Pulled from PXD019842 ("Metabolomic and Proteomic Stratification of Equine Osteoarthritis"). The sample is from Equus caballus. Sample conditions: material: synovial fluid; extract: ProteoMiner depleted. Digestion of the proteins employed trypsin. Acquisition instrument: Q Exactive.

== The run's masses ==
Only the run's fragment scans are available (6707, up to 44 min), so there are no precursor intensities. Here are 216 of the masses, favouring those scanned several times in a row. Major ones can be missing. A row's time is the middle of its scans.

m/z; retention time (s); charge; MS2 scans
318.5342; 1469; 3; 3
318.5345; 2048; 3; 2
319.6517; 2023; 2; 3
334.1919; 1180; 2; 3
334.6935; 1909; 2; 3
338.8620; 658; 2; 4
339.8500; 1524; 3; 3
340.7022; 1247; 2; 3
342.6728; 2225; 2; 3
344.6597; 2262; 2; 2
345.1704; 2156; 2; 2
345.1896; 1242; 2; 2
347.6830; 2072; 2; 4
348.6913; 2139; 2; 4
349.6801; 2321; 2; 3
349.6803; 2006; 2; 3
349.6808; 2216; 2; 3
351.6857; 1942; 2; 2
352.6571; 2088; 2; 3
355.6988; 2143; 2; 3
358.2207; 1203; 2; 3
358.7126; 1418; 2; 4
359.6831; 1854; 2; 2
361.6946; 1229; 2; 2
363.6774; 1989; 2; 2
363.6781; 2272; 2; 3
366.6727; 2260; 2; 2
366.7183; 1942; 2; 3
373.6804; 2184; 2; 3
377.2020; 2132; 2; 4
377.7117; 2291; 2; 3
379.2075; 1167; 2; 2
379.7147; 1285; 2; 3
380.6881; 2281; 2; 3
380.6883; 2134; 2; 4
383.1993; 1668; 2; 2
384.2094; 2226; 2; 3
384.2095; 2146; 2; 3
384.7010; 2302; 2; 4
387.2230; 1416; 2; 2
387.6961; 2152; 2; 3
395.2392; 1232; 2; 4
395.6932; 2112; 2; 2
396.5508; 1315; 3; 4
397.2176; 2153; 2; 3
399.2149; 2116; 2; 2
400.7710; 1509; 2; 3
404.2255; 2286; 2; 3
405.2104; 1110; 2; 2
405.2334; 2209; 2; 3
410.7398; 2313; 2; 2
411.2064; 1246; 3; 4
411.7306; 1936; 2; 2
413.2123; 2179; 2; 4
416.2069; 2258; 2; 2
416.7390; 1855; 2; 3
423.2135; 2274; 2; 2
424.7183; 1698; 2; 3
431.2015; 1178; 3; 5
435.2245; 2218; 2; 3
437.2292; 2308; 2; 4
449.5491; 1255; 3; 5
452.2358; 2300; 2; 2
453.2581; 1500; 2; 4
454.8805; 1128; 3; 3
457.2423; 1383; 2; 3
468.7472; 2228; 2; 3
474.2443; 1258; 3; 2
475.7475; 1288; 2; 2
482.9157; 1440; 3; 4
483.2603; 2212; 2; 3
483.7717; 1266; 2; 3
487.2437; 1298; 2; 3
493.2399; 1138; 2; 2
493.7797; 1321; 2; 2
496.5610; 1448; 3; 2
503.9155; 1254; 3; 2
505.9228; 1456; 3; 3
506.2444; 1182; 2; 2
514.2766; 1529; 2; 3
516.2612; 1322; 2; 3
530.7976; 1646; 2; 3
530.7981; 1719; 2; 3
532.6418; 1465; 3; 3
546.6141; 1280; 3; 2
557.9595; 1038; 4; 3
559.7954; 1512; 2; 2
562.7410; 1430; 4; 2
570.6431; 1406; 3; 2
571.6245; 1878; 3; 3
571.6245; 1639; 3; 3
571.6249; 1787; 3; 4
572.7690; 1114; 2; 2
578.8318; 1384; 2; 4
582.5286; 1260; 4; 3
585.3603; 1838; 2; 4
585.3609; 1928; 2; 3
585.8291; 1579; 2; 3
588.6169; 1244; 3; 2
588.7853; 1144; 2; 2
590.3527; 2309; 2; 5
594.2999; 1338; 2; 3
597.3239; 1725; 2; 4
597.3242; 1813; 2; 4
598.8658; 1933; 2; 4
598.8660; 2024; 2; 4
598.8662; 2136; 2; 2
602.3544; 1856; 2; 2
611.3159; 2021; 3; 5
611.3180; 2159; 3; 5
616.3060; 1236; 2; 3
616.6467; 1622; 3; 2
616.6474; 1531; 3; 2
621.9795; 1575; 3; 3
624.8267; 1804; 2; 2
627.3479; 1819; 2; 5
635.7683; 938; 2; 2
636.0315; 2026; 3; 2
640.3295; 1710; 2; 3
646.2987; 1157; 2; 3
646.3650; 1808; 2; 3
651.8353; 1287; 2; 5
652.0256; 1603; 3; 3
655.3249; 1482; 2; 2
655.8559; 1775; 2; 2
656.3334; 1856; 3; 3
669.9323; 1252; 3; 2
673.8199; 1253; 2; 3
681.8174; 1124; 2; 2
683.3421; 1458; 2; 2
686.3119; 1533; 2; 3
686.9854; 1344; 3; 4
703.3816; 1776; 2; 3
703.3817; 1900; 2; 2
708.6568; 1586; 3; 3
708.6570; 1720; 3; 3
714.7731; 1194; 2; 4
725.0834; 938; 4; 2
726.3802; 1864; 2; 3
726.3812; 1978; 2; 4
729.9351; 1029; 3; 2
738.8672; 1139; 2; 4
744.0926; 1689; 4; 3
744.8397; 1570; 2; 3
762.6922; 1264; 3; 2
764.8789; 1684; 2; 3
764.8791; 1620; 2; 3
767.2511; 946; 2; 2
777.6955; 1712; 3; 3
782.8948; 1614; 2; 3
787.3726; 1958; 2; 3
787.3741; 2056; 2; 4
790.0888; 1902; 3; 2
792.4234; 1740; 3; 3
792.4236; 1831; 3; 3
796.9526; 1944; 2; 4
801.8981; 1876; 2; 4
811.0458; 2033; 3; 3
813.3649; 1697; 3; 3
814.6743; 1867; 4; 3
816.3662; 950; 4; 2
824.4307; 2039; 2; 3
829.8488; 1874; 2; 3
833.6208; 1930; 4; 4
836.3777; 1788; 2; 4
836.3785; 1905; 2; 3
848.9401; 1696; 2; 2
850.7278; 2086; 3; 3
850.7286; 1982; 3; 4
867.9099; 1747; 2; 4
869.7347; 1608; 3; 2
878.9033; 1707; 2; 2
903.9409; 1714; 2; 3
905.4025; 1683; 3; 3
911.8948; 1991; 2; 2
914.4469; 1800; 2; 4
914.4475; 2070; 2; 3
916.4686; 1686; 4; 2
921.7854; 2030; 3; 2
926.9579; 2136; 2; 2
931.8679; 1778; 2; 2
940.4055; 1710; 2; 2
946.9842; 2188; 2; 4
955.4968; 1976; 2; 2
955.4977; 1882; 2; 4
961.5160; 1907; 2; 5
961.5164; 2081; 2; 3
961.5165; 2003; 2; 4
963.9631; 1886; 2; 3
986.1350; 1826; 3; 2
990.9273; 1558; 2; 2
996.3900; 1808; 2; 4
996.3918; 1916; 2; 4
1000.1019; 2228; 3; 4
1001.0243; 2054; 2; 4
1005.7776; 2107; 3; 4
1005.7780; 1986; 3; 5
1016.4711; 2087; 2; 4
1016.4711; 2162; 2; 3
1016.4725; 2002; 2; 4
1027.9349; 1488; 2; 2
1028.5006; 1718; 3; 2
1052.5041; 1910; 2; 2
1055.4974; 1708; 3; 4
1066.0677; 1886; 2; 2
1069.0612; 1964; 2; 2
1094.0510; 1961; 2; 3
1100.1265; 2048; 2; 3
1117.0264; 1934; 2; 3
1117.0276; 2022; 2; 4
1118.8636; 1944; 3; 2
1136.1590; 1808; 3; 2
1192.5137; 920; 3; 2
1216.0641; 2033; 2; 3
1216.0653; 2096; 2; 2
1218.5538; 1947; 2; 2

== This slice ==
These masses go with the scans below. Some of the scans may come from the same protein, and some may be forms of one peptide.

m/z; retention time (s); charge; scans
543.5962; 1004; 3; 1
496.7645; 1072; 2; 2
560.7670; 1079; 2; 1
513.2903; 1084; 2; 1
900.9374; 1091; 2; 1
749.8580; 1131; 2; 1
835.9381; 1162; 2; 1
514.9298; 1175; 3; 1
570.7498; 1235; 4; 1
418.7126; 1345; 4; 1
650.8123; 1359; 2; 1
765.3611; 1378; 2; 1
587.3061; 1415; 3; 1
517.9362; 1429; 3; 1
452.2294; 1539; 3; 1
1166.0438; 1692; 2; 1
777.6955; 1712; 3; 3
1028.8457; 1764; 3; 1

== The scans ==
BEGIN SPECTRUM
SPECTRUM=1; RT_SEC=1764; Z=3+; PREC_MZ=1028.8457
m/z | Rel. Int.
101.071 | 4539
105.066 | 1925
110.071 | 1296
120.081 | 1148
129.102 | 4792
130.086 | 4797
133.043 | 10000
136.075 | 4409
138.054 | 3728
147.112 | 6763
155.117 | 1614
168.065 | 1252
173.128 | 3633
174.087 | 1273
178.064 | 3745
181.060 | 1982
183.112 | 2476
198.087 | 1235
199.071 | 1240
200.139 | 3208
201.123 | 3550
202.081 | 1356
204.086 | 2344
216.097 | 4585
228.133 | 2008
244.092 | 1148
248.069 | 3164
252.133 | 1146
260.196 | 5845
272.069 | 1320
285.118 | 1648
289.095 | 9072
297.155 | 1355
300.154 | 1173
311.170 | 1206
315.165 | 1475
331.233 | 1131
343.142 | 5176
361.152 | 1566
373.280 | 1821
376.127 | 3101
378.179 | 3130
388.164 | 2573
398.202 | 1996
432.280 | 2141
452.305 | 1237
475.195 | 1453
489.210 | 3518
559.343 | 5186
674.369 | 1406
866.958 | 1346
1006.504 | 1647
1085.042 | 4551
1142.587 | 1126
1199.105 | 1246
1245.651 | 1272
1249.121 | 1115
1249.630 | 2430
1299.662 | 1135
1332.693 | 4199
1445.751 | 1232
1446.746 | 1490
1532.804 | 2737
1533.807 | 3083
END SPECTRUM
Possible sequences:
1) LSC(+57.02)QVTNLGTYDSLSISWTRQN(+0.98)GEILK (98%)
Protein: Ig mu chain C region (IGHM, A0A3Q2H908)
Fragment ions:
imm. Q	101.071
y1-18	129.102
y1-17	130.086
imm. C(cam)	133.043
imm. Y	136.075
y1	147.112
a2	173.128
b2-18	183.112
b2	201.123
y2	260.196
int. VTN-18	297.155
int. GEI	300.154
int. VTN	315.165
b3-18	343.142
b3	361.152
y3	373.280
int. SC(+57.02)Q	376.127
int. C(+57.02)QV	388.164
int. SC(+57.02)QV	475.195
b4	489.210
y5	559.343
y6	674.369
y15^2+	866.958
y19^2+	1085.042
y10	1245.651
y22^2+	1249.121
y22^2+ isotope	1249.630
y11	1332.693
y13	1532.804
y13 isotope	1533.807

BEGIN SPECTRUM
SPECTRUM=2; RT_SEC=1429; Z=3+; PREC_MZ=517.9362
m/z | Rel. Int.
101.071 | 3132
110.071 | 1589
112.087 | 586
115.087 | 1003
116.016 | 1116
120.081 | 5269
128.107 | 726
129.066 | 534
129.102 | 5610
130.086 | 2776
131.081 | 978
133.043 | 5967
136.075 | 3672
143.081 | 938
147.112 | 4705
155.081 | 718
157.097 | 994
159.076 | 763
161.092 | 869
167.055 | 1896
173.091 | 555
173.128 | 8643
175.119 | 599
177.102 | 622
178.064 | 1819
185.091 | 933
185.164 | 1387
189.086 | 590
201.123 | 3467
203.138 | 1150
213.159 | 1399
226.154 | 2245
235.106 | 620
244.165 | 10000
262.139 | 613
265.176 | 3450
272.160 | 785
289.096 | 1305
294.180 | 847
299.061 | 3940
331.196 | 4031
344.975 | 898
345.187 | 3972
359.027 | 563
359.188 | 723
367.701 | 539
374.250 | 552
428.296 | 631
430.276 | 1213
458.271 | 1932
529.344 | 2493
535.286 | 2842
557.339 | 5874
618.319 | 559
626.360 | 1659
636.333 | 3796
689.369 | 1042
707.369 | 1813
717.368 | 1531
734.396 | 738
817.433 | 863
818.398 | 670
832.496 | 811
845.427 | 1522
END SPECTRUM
Possible sequences:
1) TSRLVC(+57.02)QATGFSPK (99%)
Protein: Ig mu chain C region (IGHM, A0A3Q2H908)
Fragment ions:
imm. Q	101.071
imm. R-17	112.087
imm. F	120.081
y1-18	129.102
y1-17	130.086
int. TG-28	131.081
imm. C(cam)	133.043
y1	147.112
int. AT-18	155.081
y3-18^2+	157.097
int. TG	159.076
a2	161.092
int. AT	173.091
int. SP	185.091
int. LV-28	185.164
b2	189.086
int. LV	213.159
y2-18	226.154
int. FS	235.106
y2	244.165
int. C(+57.02)Q	289.096
y3	331.196
b3	345.187
b6^2+	359.188
a4	430.276
b4	458.271
a5	529.344
y5	535.286
b5	557.339
y6-18	618.319
y6	636.333
a6	689.369
y7	707.369
b6	717.368
a7	817.433
y8-17	818.398
b7	845.427

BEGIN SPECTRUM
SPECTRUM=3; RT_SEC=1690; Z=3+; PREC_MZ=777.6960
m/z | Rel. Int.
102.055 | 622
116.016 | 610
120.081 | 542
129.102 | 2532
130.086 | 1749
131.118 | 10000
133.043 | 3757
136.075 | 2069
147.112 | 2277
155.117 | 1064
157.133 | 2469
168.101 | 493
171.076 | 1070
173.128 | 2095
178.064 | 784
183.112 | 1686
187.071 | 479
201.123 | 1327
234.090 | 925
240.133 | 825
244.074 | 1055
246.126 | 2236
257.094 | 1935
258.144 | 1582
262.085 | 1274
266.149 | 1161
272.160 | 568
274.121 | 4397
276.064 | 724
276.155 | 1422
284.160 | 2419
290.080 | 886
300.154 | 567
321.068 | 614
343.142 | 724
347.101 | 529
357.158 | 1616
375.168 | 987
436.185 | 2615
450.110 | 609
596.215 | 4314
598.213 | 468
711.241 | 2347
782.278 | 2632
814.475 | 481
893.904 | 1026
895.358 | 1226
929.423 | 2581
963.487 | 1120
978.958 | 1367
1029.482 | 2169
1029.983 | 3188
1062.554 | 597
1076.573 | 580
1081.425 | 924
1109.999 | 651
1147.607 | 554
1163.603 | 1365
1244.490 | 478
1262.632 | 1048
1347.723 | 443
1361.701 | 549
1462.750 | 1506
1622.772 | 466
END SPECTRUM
Possible sequences:
1) LC(+57.02)TVATLRATYGELADC(+57.02)C(+57.02)EK (99%)
Protein: Albumin (ALB, P35747)
Fragment ions:
imm. E	102.055
y1-18	129.102
y1-17	130.086
imm. C(cam)	133.043
imm. Y	136.075
y1	147.112
int. TV-28	173.128
int. TV-18	183.112
int. GE	187.071
int. TV	201.123
int. C(+57.02)T-28	234.090
int. C(+57.02)T-18	244.074
a2	246.126
y2-18	258.144
int. C(+57.02)T	262.085
int. TVA	272.160
b2	274.121
int. DC(+57.02)	276.064
y2	276.155
int. C(+57.02)E	290.080
int. GEL	300.154
int. C(+57.02)C(+57.02)	321.068
int. ADC(+57.02)	347.101
b3-18	357.158
b3	375.168
y3	436.185
int. C(+57.02)C(+57.02)E	450.110
y4	596.215
y5	711.241
y6	782.278
y15^2+	893.904
y7	895.358
y16^2+	929.423
y17^2+	978.958
y18^2+	1029.482
y18^2+ isotope	1029.983
y9	1081.425
y10	1244.490

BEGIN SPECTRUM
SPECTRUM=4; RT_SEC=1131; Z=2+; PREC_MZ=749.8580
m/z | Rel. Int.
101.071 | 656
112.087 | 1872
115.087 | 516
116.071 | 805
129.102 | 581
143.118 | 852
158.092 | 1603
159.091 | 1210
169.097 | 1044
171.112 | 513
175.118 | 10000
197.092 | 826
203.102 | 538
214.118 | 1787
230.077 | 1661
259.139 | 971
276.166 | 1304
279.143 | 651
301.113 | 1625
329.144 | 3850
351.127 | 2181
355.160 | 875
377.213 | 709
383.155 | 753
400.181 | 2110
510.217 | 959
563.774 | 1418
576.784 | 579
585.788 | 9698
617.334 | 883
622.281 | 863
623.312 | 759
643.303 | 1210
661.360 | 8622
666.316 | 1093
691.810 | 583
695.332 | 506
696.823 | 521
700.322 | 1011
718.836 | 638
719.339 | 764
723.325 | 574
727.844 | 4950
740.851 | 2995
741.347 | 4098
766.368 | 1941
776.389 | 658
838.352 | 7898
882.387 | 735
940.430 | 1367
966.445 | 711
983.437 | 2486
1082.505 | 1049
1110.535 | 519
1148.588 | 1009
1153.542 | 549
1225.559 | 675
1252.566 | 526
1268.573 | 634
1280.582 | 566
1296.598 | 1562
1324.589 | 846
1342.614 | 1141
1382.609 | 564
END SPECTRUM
Possible sequences:
1) VNDAVTTDGVQTTR and a sodium ion in place of a proton (+21.982 Da), position not fixed by the fragments (90%)
Protein: Immmunoglobulin lambda light chain variable region (IGL, A0A0A1E532)
Fragment ions:
imm. Q	101.071
imm. R-17	112.087
int. AV-28	143.118
y1-17	158.092
int. AV	171.112
y1	175.118
b2-17	197.092
int. TT	203.102
b2	214.118
y2-17	259.139
y2	276.166
b3	351.127
y3	377.213
int. DGVQ	400.181
b6	622.281
y12^2+	643.303
y6	661.360
y13-17^2+	691.810
a7	695.332
y13^2+	700.322
b7	723.325
parent-18^2+	740.851
parent-17^2+	741.347
y7	776.389
b8	838.352
y11	1148.588
y12-17	1268.573
a13	1296.598
b13	1324.589
y13-17	1382.609

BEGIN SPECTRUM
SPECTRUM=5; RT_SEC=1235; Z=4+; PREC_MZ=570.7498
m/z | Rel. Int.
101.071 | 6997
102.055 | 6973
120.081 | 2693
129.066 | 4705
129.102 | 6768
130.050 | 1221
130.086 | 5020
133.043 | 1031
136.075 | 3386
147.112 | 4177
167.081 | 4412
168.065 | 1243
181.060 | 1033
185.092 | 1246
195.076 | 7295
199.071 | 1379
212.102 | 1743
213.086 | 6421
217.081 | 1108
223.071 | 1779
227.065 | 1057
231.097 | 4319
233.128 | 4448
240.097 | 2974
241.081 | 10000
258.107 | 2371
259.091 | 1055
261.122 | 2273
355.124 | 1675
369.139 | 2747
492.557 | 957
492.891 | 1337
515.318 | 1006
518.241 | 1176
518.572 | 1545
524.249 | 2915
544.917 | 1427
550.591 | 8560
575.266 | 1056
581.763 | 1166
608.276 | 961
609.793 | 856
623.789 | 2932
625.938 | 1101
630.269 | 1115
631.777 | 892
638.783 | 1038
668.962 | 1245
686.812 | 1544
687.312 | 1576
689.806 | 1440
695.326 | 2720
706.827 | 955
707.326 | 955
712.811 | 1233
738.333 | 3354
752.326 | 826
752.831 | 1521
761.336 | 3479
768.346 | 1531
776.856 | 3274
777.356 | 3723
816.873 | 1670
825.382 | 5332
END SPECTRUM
Possible sequences:
1) EEQEDPYLNDRC(+57.02)RGGGPC(+57.02)K (99%)
Protein: Fibulin-1 (FBLN1, A0A3Q2GXX5)
Fragment ions:
imm. Q	101.071
a1	102.055
y1-18	129.102
y1-17	130.086
imm. C(cam)	133.043
imm. Y	136.075
y1	147.112
int. DP-28	185.092
int. GGP	212.102
int. DP	213.086
a2	231.097
int. PY-28	233.128
int. EQ-18	240.097
b2-18	241.081
int. EQ	258.107
b2	259.091
int. PY	261.122
b3-18	369.139
y5	518.241
y9^2+	524.249
y14^3+	550.591
y10^2+	581.763
y11-17^2+	630.269
y11^2+	638.783
y12-17^2+	686.812
y12-17^2+ isotope	687.312
y12^2+	695.326
y13-17^2+	768.346
y13^2+	776.856
y13^2+ isotope	777.356
y14-17^2+	816.873
y14^2+	825.382

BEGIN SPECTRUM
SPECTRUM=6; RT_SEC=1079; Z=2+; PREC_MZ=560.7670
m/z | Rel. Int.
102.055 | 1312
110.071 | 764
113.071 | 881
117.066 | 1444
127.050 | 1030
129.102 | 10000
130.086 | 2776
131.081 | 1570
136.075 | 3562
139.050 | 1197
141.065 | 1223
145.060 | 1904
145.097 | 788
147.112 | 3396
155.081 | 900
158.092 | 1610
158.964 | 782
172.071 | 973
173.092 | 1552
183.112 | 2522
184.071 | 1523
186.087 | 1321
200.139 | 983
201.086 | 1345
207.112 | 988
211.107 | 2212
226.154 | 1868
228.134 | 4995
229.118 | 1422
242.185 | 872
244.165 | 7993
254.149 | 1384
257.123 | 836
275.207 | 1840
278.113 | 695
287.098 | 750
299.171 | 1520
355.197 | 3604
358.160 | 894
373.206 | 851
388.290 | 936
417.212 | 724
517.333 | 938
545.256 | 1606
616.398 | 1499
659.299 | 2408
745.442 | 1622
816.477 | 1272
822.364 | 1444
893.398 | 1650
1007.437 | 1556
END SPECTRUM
Possible sequences:
1) INAYNGDEPK (99%)
Protein: Peroxiredoxin-6 (PRDX6, F7AXI9)
Fragment ions:
imm. E	102.055
y1-18	129.102
y1-17	130.086
imm. Y	136.075
y1	147.112
int. NA-28	158.092
int. NG	172.071
int. NA	186.087
a2	200.139
b2-17	211.107
y2-18	226.154
b2	228.134
y2	244.165
int. YN	278.113
int. NGD	287.098
b3	299.171
y3-18	355.197
y3	373.206
y5	545.256
y6	659.299
y7	822.364
y8	893.398
y9	1007.437

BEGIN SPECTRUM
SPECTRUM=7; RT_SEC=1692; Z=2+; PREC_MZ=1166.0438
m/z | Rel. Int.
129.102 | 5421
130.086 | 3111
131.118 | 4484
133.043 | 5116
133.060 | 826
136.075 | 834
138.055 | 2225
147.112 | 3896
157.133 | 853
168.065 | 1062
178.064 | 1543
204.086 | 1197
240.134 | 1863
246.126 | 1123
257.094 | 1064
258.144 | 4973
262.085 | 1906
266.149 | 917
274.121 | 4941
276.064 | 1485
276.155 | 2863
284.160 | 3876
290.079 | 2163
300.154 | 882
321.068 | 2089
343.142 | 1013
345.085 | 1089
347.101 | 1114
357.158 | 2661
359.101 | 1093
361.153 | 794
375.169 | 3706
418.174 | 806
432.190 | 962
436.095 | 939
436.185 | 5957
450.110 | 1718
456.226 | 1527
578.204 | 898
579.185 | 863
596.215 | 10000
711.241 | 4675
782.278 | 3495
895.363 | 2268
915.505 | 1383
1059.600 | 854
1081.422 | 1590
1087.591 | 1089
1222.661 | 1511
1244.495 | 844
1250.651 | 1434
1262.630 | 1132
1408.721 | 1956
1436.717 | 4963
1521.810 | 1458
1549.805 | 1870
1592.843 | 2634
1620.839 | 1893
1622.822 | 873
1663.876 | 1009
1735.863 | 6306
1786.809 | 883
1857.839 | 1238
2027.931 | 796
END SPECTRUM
Same neutral mass as scan 3, in a different charge state and at about the same time. Recurring here: that scan's y2, y3, y4, y5, y6, y7, y9 and y10.
Possible sequences:
1) LC(+57.02)TVATLRATYGELADC(+57.02)C(+57.02)EK (99%)
Protein: Albumin (ALB, P35747)
Fragment ions:
y1-18	129.102
y1-17	130.086
imm. C(cam)	133.043
imm. Y	136.075
y1	147.112
a2	246.126
y2-18	258.144
int. C(+57.02)T	262.085
b2	274.121
int. DC(+57.02)	276.064
y2	276.155
int. C(+57.02)E	290.079
int. GEL	300.154
int. C(+57.02)C(+57.02)	321.068
int. C(+57.02)TV-18	343.142
int. ADC(+57.02)	347.101
b3-18	357.158
int. C(+57.02)TV	361.153
b3	375.169
y3-18	418.174
int. C(+57.02)TVA	432.190
int. DC(+57.02)C(+57.02)	436.095
y3	436.185
int. C(+57.02)C(+57.02)E	450.110
b4-18	456.226
y4-18	578.204
y4-17	579.185
y4	596.215
y5	711.241
y6	782.278
y7	895.363
b8	915.505
a10	1059.600
y9	1081.422
b10	1087.591
a11	1222.661
y10	1244.495
b11	1250.651
a13	1408.721
b13	1436.717
a14	1521.810
b14	1549.805
a15	1592.843
b15	1620.839
b16	1735.863
y15	1786.809
y16	1857.839

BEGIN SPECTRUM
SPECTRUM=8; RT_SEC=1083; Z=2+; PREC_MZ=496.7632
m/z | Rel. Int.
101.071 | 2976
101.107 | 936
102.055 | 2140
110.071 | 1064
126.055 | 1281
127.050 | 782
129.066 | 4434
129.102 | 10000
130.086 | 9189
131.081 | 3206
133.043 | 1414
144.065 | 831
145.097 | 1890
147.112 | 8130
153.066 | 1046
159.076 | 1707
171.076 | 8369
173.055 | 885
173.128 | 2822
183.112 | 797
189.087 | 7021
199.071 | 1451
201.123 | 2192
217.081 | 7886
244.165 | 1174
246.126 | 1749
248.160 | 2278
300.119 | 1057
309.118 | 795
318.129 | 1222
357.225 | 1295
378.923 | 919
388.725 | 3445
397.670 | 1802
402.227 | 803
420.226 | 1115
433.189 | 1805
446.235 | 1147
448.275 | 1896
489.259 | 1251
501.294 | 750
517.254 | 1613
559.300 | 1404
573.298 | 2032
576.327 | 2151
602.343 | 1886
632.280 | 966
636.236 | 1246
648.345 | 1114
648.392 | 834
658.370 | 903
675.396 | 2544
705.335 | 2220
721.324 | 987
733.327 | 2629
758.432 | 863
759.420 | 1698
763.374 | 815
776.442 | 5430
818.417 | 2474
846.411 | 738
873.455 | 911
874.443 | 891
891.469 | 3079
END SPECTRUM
Possible sequences:
1) TDTVRC(+57.02)IK (99%)
Protein: Fibulin-1 (FBLN1, A0A3Q2GXX5)
Fragment ions:
imm. K	101.107
y1-18	129.102
y1-17	130.086
imm. C(cam)	133.043
y1	147.112
int. TV-28	173.128
int. TV-18	183.112
a2	189.087
b2-18	199.071
int. TV	201.123
b2	217.081
b3-18	300.119
b3	318.129
int. TVR	357.225
y6^2+	388.725
y3	420.226
y7^2+	446.235
int. TVRC(+57.02)	517.254
y4-17	559.300
b5	573.298
y4	576.327
y5-17	658.370
y5	675.396
a6	705.335
b6	733.327
y6-18	758.432
y6-17	759.420
y6	776.442
a7	818.417
b7	846.411
y7-18	873.455
y7-17	874.443
y7	891.469

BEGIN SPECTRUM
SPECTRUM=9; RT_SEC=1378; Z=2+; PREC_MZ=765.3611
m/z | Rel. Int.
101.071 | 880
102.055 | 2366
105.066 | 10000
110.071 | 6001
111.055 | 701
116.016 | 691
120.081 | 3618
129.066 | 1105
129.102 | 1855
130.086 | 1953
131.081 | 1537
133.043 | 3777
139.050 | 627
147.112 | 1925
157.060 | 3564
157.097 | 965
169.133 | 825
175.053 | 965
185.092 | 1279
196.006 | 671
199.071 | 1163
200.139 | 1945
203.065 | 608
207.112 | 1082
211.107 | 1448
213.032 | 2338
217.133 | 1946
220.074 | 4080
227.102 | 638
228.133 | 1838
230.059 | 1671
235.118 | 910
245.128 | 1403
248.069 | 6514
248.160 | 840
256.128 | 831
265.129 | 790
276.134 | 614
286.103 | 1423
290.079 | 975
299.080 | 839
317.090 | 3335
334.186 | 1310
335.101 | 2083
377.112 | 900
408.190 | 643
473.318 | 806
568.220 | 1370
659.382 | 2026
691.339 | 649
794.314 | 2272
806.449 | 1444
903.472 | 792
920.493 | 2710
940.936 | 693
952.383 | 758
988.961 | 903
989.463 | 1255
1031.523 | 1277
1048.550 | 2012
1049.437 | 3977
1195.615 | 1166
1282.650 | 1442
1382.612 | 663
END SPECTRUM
Possible sequences:
1) C(+57.02)SSFQNFGERAVK (99%)
Protein: Albumin (ALB, P35747)
Fragment ions:
imm. Q	101.071
imm. E	102.055
imm. F	120.081
y1-18	129.102
y1-17	130.086
a1	133.043
y1	147.112
a2	220.074
b2-18	230.059
b2	248.069
b3-18	317.090
b3	335.101
y4	473.318
y6	659.382
y7	806.449
y8-17	903.472
y8	920.493
y9-17	1031.523
y9	1048.550
y10	1195.615
y11	1282.650
Probably co-isolated: SC(+57.02)ESDSPFPVHPGTPEC(+57.02)C(+57.02)TK, 3+, precursor 764.65. Ions: y2 248.160, b3 377.112, y3 408.190, y4 568.220, y6 794.314, y8 952.383, y9 1049.437, y12 1382.612

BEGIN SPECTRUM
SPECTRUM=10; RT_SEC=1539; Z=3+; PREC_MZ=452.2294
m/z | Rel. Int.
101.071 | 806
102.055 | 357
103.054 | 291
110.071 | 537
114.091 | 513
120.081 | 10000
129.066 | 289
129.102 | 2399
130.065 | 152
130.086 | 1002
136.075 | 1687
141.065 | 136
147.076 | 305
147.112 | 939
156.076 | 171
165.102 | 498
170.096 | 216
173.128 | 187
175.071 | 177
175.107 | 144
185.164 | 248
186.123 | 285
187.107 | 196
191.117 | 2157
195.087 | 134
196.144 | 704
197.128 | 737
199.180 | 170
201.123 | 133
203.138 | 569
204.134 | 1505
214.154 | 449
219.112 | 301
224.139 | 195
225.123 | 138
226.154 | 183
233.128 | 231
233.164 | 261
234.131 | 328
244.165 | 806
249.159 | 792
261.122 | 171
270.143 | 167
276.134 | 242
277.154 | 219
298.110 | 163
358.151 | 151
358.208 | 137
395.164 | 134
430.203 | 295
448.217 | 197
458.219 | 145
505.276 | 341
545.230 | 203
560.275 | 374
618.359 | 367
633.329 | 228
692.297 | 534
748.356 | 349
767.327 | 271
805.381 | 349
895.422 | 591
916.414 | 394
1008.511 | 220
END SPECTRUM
Possible sequences:
1) AFQLFDRTGDGK (99%)
Protein: Myosin light polypeptide 6 (MYL6, A0A3Q2LC54)
Fragment ions:
imm. Q	101.071
imm. F	120.081
y1-18	129.102
y1-17	130.086
y1	147.112
y2-18	186.123
y2-17	187.107
a2	191.117
y2	204.134
b2	219.112
int. FQ	276.134
int. DRTG	430.203
y8^2+	448.217
y10-17^2+	560.275
y6	633.329
y7	748.356
y8	895.422
y9	1008.511

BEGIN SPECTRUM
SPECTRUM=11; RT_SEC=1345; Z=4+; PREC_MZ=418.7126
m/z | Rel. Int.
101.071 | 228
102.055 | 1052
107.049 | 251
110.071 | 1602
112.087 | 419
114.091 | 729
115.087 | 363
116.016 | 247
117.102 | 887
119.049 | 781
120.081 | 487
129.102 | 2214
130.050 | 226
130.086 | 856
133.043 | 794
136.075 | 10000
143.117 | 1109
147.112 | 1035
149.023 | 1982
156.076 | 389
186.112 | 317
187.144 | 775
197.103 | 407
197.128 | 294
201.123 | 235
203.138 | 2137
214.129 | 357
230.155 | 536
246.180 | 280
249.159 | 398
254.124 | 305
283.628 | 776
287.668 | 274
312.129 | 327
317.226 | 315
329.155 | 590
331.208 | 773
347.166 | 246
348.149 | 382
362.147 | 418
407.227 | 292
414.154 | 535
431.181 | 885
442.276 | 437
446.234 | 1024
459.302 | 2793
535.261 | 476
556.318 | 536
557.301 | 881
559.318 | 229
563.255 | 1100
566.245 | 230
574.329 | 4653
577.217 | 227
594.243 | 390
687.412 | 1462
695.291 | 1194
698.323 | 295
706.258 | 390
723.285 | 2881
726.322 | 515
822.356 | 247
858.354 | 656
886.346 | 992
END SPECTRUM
Possible sequences:
1) VC(+57.02)NRYEYLN(+0.98)GRVK (99%)
Protein: Plasminogen (PLG, A0A9L0SQ87)
Fragment ions:
imm. E	102.055
imm. R-17	112.087
y1-18	129.102
y1-17	130.086
imm. C(cam)	133.043
imm. Y	136.075
y1	147.112
int. GR	214.129
y4^2+	230.155
y2	246.180
y5^2+	287.668
int. N(+0.98)GR	329.155
int. C(+57.02)NR	431.181
y4-17	442.276
y4	459.302
y5-17	557.301
int. NRYE	563.255
y5	574.329
int. C(+57.02)NRY	594.243
y6	687.412
b6	822.356

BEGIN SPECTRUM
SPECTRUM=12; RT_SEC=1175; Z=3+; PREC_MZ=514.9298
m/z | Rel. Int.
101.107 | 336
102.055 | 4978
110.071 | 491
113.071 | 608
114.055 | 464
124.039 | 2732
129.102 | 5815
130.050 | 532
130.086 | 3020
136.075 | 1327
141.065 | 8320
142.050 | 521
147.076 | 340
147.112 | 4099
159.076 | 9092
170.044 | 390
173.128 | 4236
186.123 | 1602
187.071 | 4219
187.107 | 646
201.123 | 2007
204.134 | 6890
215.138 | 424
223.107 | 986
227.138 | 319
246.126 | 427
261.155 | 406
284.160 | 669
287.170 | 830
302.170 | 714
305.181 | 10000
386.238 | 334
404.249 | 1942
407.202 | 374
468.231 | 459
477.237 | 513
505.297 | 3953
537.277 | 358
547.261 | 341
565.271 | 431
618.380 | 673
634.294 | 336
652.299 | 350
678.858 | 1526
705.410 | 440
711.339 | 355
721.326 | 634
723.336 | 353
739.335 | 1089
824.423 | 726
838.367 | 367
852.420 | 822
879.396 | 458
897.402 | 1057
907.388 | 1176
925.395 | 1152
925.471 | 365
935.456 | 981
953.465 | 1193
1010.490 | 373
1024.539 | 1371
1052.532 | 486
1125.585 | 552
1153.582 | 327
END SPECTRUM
Possible sequences:
1) GESYRGTSSITVTGK (99%)
Protein: Plasminogen (PLG, A0A9L0SQ87)
Fragment ions:
imm. K	101.107
imm. E	102.055
y1-18	129.102
y1-17	130.086
imm. Y	136.075
y1	147.112
a2	159.076
int. SI-28	173.128
y2-18	186.123
b2	187.071
y2-17	187.107
int. SI	201.123
y2	204.134
int. IT	215.138
int. SIT-18	284.160
y3-18	287.170
int. SIT	302.170
y3	305.181
y4-18	386.238
y4	404.249
int. SYR	407.202
y5	505.297
y6	618.380
y13^2+	678.858
y7	705.410
b8	838.367
a9	897.402
b9-18	907.388
b9	925.395

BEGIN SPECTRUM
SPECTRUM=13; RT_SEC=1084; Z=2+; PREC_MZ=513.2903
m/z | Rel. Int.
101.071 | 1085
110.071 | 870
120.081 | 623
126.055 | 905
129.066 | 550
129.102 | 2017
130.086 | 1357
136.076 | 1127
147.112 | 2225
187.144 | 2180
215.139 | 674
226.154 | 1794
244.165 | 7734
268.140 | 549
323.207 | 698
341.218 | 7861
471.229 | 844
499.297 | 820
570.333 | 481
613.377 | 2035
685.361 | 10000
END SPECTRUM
Possible sequences:
1) TLQRADPPK (99%)
Protein: Ig-like domain-containing protein (A0A3Q2HJE2)
Fragment ions:
imm. Q	101.071
y1-18	129.102
y1-17	130.086
y1	147.112
a2	187.144
b2	215.139
y2-18	226.154
y2	244.165
y3-18	323.207
y3	341.218
int. QRAD	471.229
b4	499.297
b5	570.333
b6	685.361

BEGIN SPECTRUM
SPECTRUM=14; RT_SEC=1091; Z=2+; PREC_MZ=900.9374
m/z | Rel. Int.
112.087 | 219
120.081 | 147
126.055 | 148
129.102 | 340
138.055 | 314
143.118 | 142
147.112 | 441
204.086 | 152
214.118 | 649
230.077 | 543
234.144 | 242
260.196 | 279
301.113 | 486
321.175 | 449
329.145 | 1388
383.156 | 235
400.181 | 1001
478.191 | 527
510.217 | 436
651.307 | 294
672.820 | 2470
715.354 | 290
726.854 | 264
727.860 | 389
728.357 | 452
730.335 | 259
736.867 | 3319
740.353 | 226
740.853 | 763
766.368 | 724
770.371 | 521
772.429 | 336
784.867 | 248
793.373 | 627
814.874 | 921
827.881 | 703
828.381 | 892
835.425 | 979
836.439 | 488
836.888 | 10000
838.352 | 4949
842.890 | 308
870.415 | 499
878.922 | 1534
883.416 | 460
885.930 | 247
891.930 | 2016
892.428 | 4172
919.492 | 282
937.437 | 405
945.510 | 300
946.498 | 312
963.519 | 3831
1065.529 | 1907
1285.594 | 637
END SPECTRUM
Possible sequences:
1) VNDAVTTDGVQTTRSSK, carrying a sodium ion in place of a proton (+21.982 Da) at an undetermined site (40%)
Protein: Immmunoglobulin lambda light chain variable region (IGL, A0A0A1E532), if the peptide is right
Fragment ions:
imm. R-17	112.087
y1-18	129.102
y1	147.112
b2	214.118
int. ND	230.077
y2	234.144
int. NDA	301.113
y3	321.175
b3	329.145
b4-17	383.156
b4	400.181
y14-18^2+	727.860
y14-17^2+	728.357
y14^2+	736.867
b14^2+	740.853
b16^2+	827.881
b16^2+ isotope	828.381
b8	838.352
y16-17^2+	842.890
parent-18^2+	891.930
parent-17^2+	892.428
y9-18	945.510
y9-17	946.498
y9	963.519
y12-17	1285.594

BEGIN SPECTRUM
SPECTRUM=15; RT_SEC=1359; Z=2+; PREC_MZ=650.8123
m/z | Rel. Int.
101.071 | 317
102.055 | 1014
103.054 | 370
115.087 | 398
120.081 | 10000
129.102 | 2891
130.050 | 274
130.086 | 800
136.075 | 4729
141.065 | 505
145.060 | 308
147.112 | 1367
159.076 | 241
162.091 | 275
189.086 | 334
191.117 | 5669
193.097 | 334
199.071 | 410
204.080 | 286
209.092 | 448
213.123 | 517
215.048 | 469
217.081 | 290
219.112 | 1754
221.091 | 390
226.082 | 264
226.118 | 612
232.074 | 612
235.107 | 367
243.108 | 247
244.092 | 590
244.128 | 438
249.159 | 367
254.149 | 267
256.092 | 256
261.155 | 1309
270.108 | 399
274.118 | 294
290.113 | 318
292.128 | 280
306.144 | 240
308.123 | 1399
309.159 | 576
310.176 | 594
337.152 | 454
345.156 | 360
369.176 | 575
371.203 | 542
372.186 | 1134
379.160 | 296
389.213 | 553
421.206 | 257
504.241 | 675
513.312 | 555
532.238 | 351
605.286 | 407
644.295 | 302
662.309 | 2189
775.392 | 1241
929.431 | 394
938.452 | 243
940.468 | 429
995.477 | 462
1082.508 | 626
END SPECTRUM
Possible sequences:
1) AFSGYLGTDQNK (99%)
Protein: S-formylglutathione hydrolase (ESD, F6XS05)
Fragment ions:
imm. Q	101.071
imm. F	120.081
y1-18	129.102
y1-17	130.086
imm. Y	136.075
int. GT-18	141.065
int. SG	145.060
y1	147.112
int. GT	159.076
int. TD-28	189.086
a2	191.117
int. GY-28	193.097
int. TD-18	199.071
int. TD	217.081
b2	219.112
int. GY	221.091
int. FS	235.107
int. QN	243.108
int. DQ	244.092
y2-17	244.128
y2	261.155
int. FSG-18	274.118
int. SGY-18	290.113
int. FSG	292.128
b3	306.144
int. SGY	308.123
b4-18	345.156
y3-18	371.203
y3-17	372.186
y3	389.213
int. SGYL	421.206
y4	504.241
y5	605.286
y6-18	644.295
y6	662.309
y7	775.392
y8	938.452
y9	995.477
y10	1082.508

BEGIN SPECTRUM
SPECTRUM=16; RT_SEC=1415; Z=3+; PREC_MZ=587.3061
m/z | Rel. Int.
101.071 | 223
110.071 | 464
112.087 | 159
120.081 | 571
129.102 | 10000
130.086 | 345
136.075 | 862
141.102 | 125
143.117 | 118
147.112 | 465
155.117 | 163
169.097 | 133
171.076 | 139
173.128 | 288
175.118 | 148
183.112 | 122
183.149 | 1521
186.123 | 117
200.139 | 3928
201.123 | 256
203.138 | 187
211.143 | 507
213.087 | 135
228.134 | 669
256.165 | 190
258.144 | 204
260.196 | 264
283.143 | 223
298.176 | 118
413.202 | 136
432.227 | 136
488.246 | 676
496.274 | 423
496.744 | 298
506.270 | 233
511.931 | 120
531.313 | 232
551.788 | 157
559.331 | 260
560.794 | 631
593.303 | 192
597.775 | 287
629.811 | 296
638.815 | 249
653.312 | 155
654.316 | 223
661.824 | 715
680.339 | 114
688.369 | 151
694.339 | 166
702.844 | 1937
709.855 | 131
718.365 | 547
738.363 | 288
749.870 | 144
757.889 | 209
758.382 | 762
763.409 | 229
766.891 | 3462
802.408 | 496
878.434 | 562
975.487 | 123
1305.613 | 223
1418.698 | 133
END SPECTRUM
Possible sequences:
1) (+57.02)-VAPLSDEFREGARQK (85%)
Protein: Apolipoprotein A-I (APOA1, A0A3Q2KK07)
Fragment ions:
imm. Q	101.071
imm. R-17	112.087
imm. F	120.081
a1	129.102
y1-17	130.086
int. AP-28	141.102
y1	147.112
int. AP	169.097
int. LS-28	173.128
int. LS-18	183.112
int. PL-28	183.149
a2	200.139
int. LS	201.123
int. PL	211.143
b2	228.134
y2-17	258.144
int. PLS	298.176
int. PLSD	413.202
y8^2+	496.274
y9-18^2+	551.788
y5	559.331
y9^2+	560.794
b11^2+	629.811
y11-17^2+	653.312
y11^2+	661.824
y6	688.369
y12-17^2+	709.855
y12^2+	718.365
y13-18^2+	757.889
y13-17^2+	758.382
y13^2+	766.891
y14^2+	802.408
y11-17	1305.613
y12-17	1418.698

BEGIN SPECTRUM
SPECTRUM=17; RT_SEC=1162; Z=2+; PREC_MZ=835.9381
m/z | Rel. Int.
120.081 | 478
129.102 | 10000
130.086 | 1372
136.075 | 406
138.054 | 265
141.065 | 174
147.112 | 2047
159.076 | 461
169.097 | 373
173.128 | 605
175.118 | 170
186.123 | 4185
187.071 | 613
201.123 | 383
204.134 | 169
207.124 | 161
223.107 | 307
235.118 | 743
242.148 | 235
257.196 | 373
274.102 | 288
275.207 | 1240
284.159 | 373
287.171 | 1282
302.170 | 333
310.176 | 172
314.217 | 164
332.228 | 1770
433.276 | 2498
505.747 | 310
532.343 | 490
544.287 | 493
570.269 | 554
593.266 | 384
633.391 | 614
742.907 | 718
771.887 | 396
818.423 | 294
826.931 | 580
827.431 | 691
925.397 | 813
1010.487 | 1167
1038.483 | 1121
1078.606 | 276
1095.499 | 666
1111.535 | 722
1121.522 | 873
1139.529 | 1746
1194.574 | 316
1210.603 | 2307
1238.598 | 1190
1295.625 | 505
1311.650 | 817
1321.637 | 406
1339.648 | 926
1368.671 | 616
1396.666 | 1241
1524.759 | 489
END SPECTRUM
Relative to scan 12, the neutral mass is about 128.09 Da heavier. The peaks in common include that scan's b2, b9 and y1. Shifted by that mass, divided by the ion's charge: that scan's y2 to 332.228 (y3 here), y3 to 433.276 (y4 here), y4 to 532.343 (y5 here), y5 to 633.391 (y6 here), y13^2+ to 742.907 (y14^2+ here).
Possible sequences:
1) GESYRGTSSITVTGKK (99%)
Protein: Plasminogen (PLG, A0A9L0SQ87)
Fragment ions:
y1-18	129.102
y1-17	130.086
imm. Y	136.075
y1	147.112
a2	159.076
int. SI-28	173.128
int. GK	186.123
b2	187.071
int. SI	201.123
y2-18	257.196
b3	274.102
y2	275.207
int. SIT-18	284.159
int. TGK	287.171
int. SIT	302.170
y3-18	314.217
y3	332.228
y4	433.276
y5	532.343
b11^2+	570.269
b5	593.266
y6	633.391
y14^2+	742.907
parent-18^2+	826.931
parent-17^2+	827.431
b9	925.397
a10	1010.487
b10	1038.483
y11	1078.606
a11	1111.535
b11-18	1121.522
b11	1139.529
a12	1210.603
b12	1238.598
a13	1311.650
b13-18	1321.637
b13	1339.648
a14	1368.671
b14	1396.666
b15	1524.759

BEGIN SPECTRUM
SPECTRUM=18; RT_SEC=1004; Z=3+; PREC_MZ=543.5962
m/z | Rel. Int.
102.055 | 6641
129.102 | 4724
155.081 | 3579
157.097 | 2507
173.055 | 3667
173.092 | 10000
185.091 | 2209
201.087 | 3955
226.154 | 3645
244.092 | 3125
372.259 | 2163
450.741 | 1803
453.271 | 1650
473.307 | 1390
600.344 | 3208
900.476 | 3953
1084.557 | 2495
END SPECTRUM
Possible sequences:
1) AEDGATPSPSNETPKK (90%)
Protein: Myristoylated alanine-rich C-kinase substrate (MARCKS, A0A9L0R1A9)
Fragment ions:
imm. E	102.055
y1-18	129.102
int. PS-28	157.097
int. DG	173.055
a2	173.092
int. PS	185.091
b2	201.087
int. PK	226.154
int. NE	244.092
y3	372.259
y8^2+	450.741
y4	473.307
y8	900.476
y10	1084.557

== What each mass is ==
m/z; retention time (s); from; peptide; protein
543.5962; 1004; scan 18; AEDGATPSPSNETPKK; MARCKS
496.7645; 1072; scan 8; TDTVRC(+57.02)IK; FBLN1
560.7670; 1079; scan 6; INAYNGDEPK; PRDX6
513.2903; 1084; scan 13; TLQRADPPK; Ig-like domain-containing protein (A0A3Q2HJE2)
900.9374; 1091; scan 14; VNDAVTTDGVQTTRSSK, carrying a sodium ion in place of a proton (+21.982 Da) at an undetermined site (only a guess); IGL, if the peptide is right
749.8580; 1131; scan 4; VNDAVTTDGVQTTR and a sodium ion in place of a proton (+21.982 Da), position not fixed by the fragments; IGL
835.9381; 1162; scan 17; GESYRGTSSITVTGKK; PLG
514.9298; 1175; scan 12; GESYRGTSSITVTGK; PLG
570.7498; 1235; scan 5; EEQEDPYLNDRC(+57.02)RGGGPC(+57.02)K; FBLN1
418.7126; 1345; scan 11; VC(+57.02)NRYEYLN(+0.98)GRVK; PLG
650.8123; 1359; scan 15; AFSGYLGTDQNK; ESD
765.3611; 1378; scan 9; C(+57.02)SSFQNFGERAVK; ALB
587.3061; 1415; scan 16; (+57.02)-VAPLSDEFREGARQK; APOA1
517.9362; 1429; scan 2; TSRLVC(+57.02)QATGFSPK; IGHM
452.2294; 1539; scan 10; AFQLFDRTGDGK; MYL6
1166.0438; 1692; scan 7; LC(+57.02)TVATLRATYGELADC(+57.02)C(+57.02)EK; ALB
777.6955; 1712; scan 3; LC(+57.02)TVATLRATYGELADC(+57.02)C(+57.02)EK; ALB
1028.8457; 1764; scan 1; LSC(+57.02)QVTNLGTYDSLSISWTRQN(+0.98)GEILK; IGHM

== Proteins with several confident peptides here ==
- Scans 1 and 2: 2 peptides of Ig mu chain C region (IGHM, A0A3Q2H908). These scans cover residues 256-269 and 369-395 of its 601 residues.
- Scans 3, 7 and 9: 2 peptides of Albumin (ALB, P35747). These scans cover residues 98-117 and 223-235 of its 607 residues.
- Scans 5 and 8: 2 peptides of Fibulin-1 (FBLN1, A0A3Q2GXX5). These scans cover residues 171-189 and 574-581 of its 705 residues.
- Scans 11, 12 and 17: 3 peptides of Plasminogen (PLG, A0A9L0SQ87). These scans cover residues 449-464 and 796-808 of its 878 residues.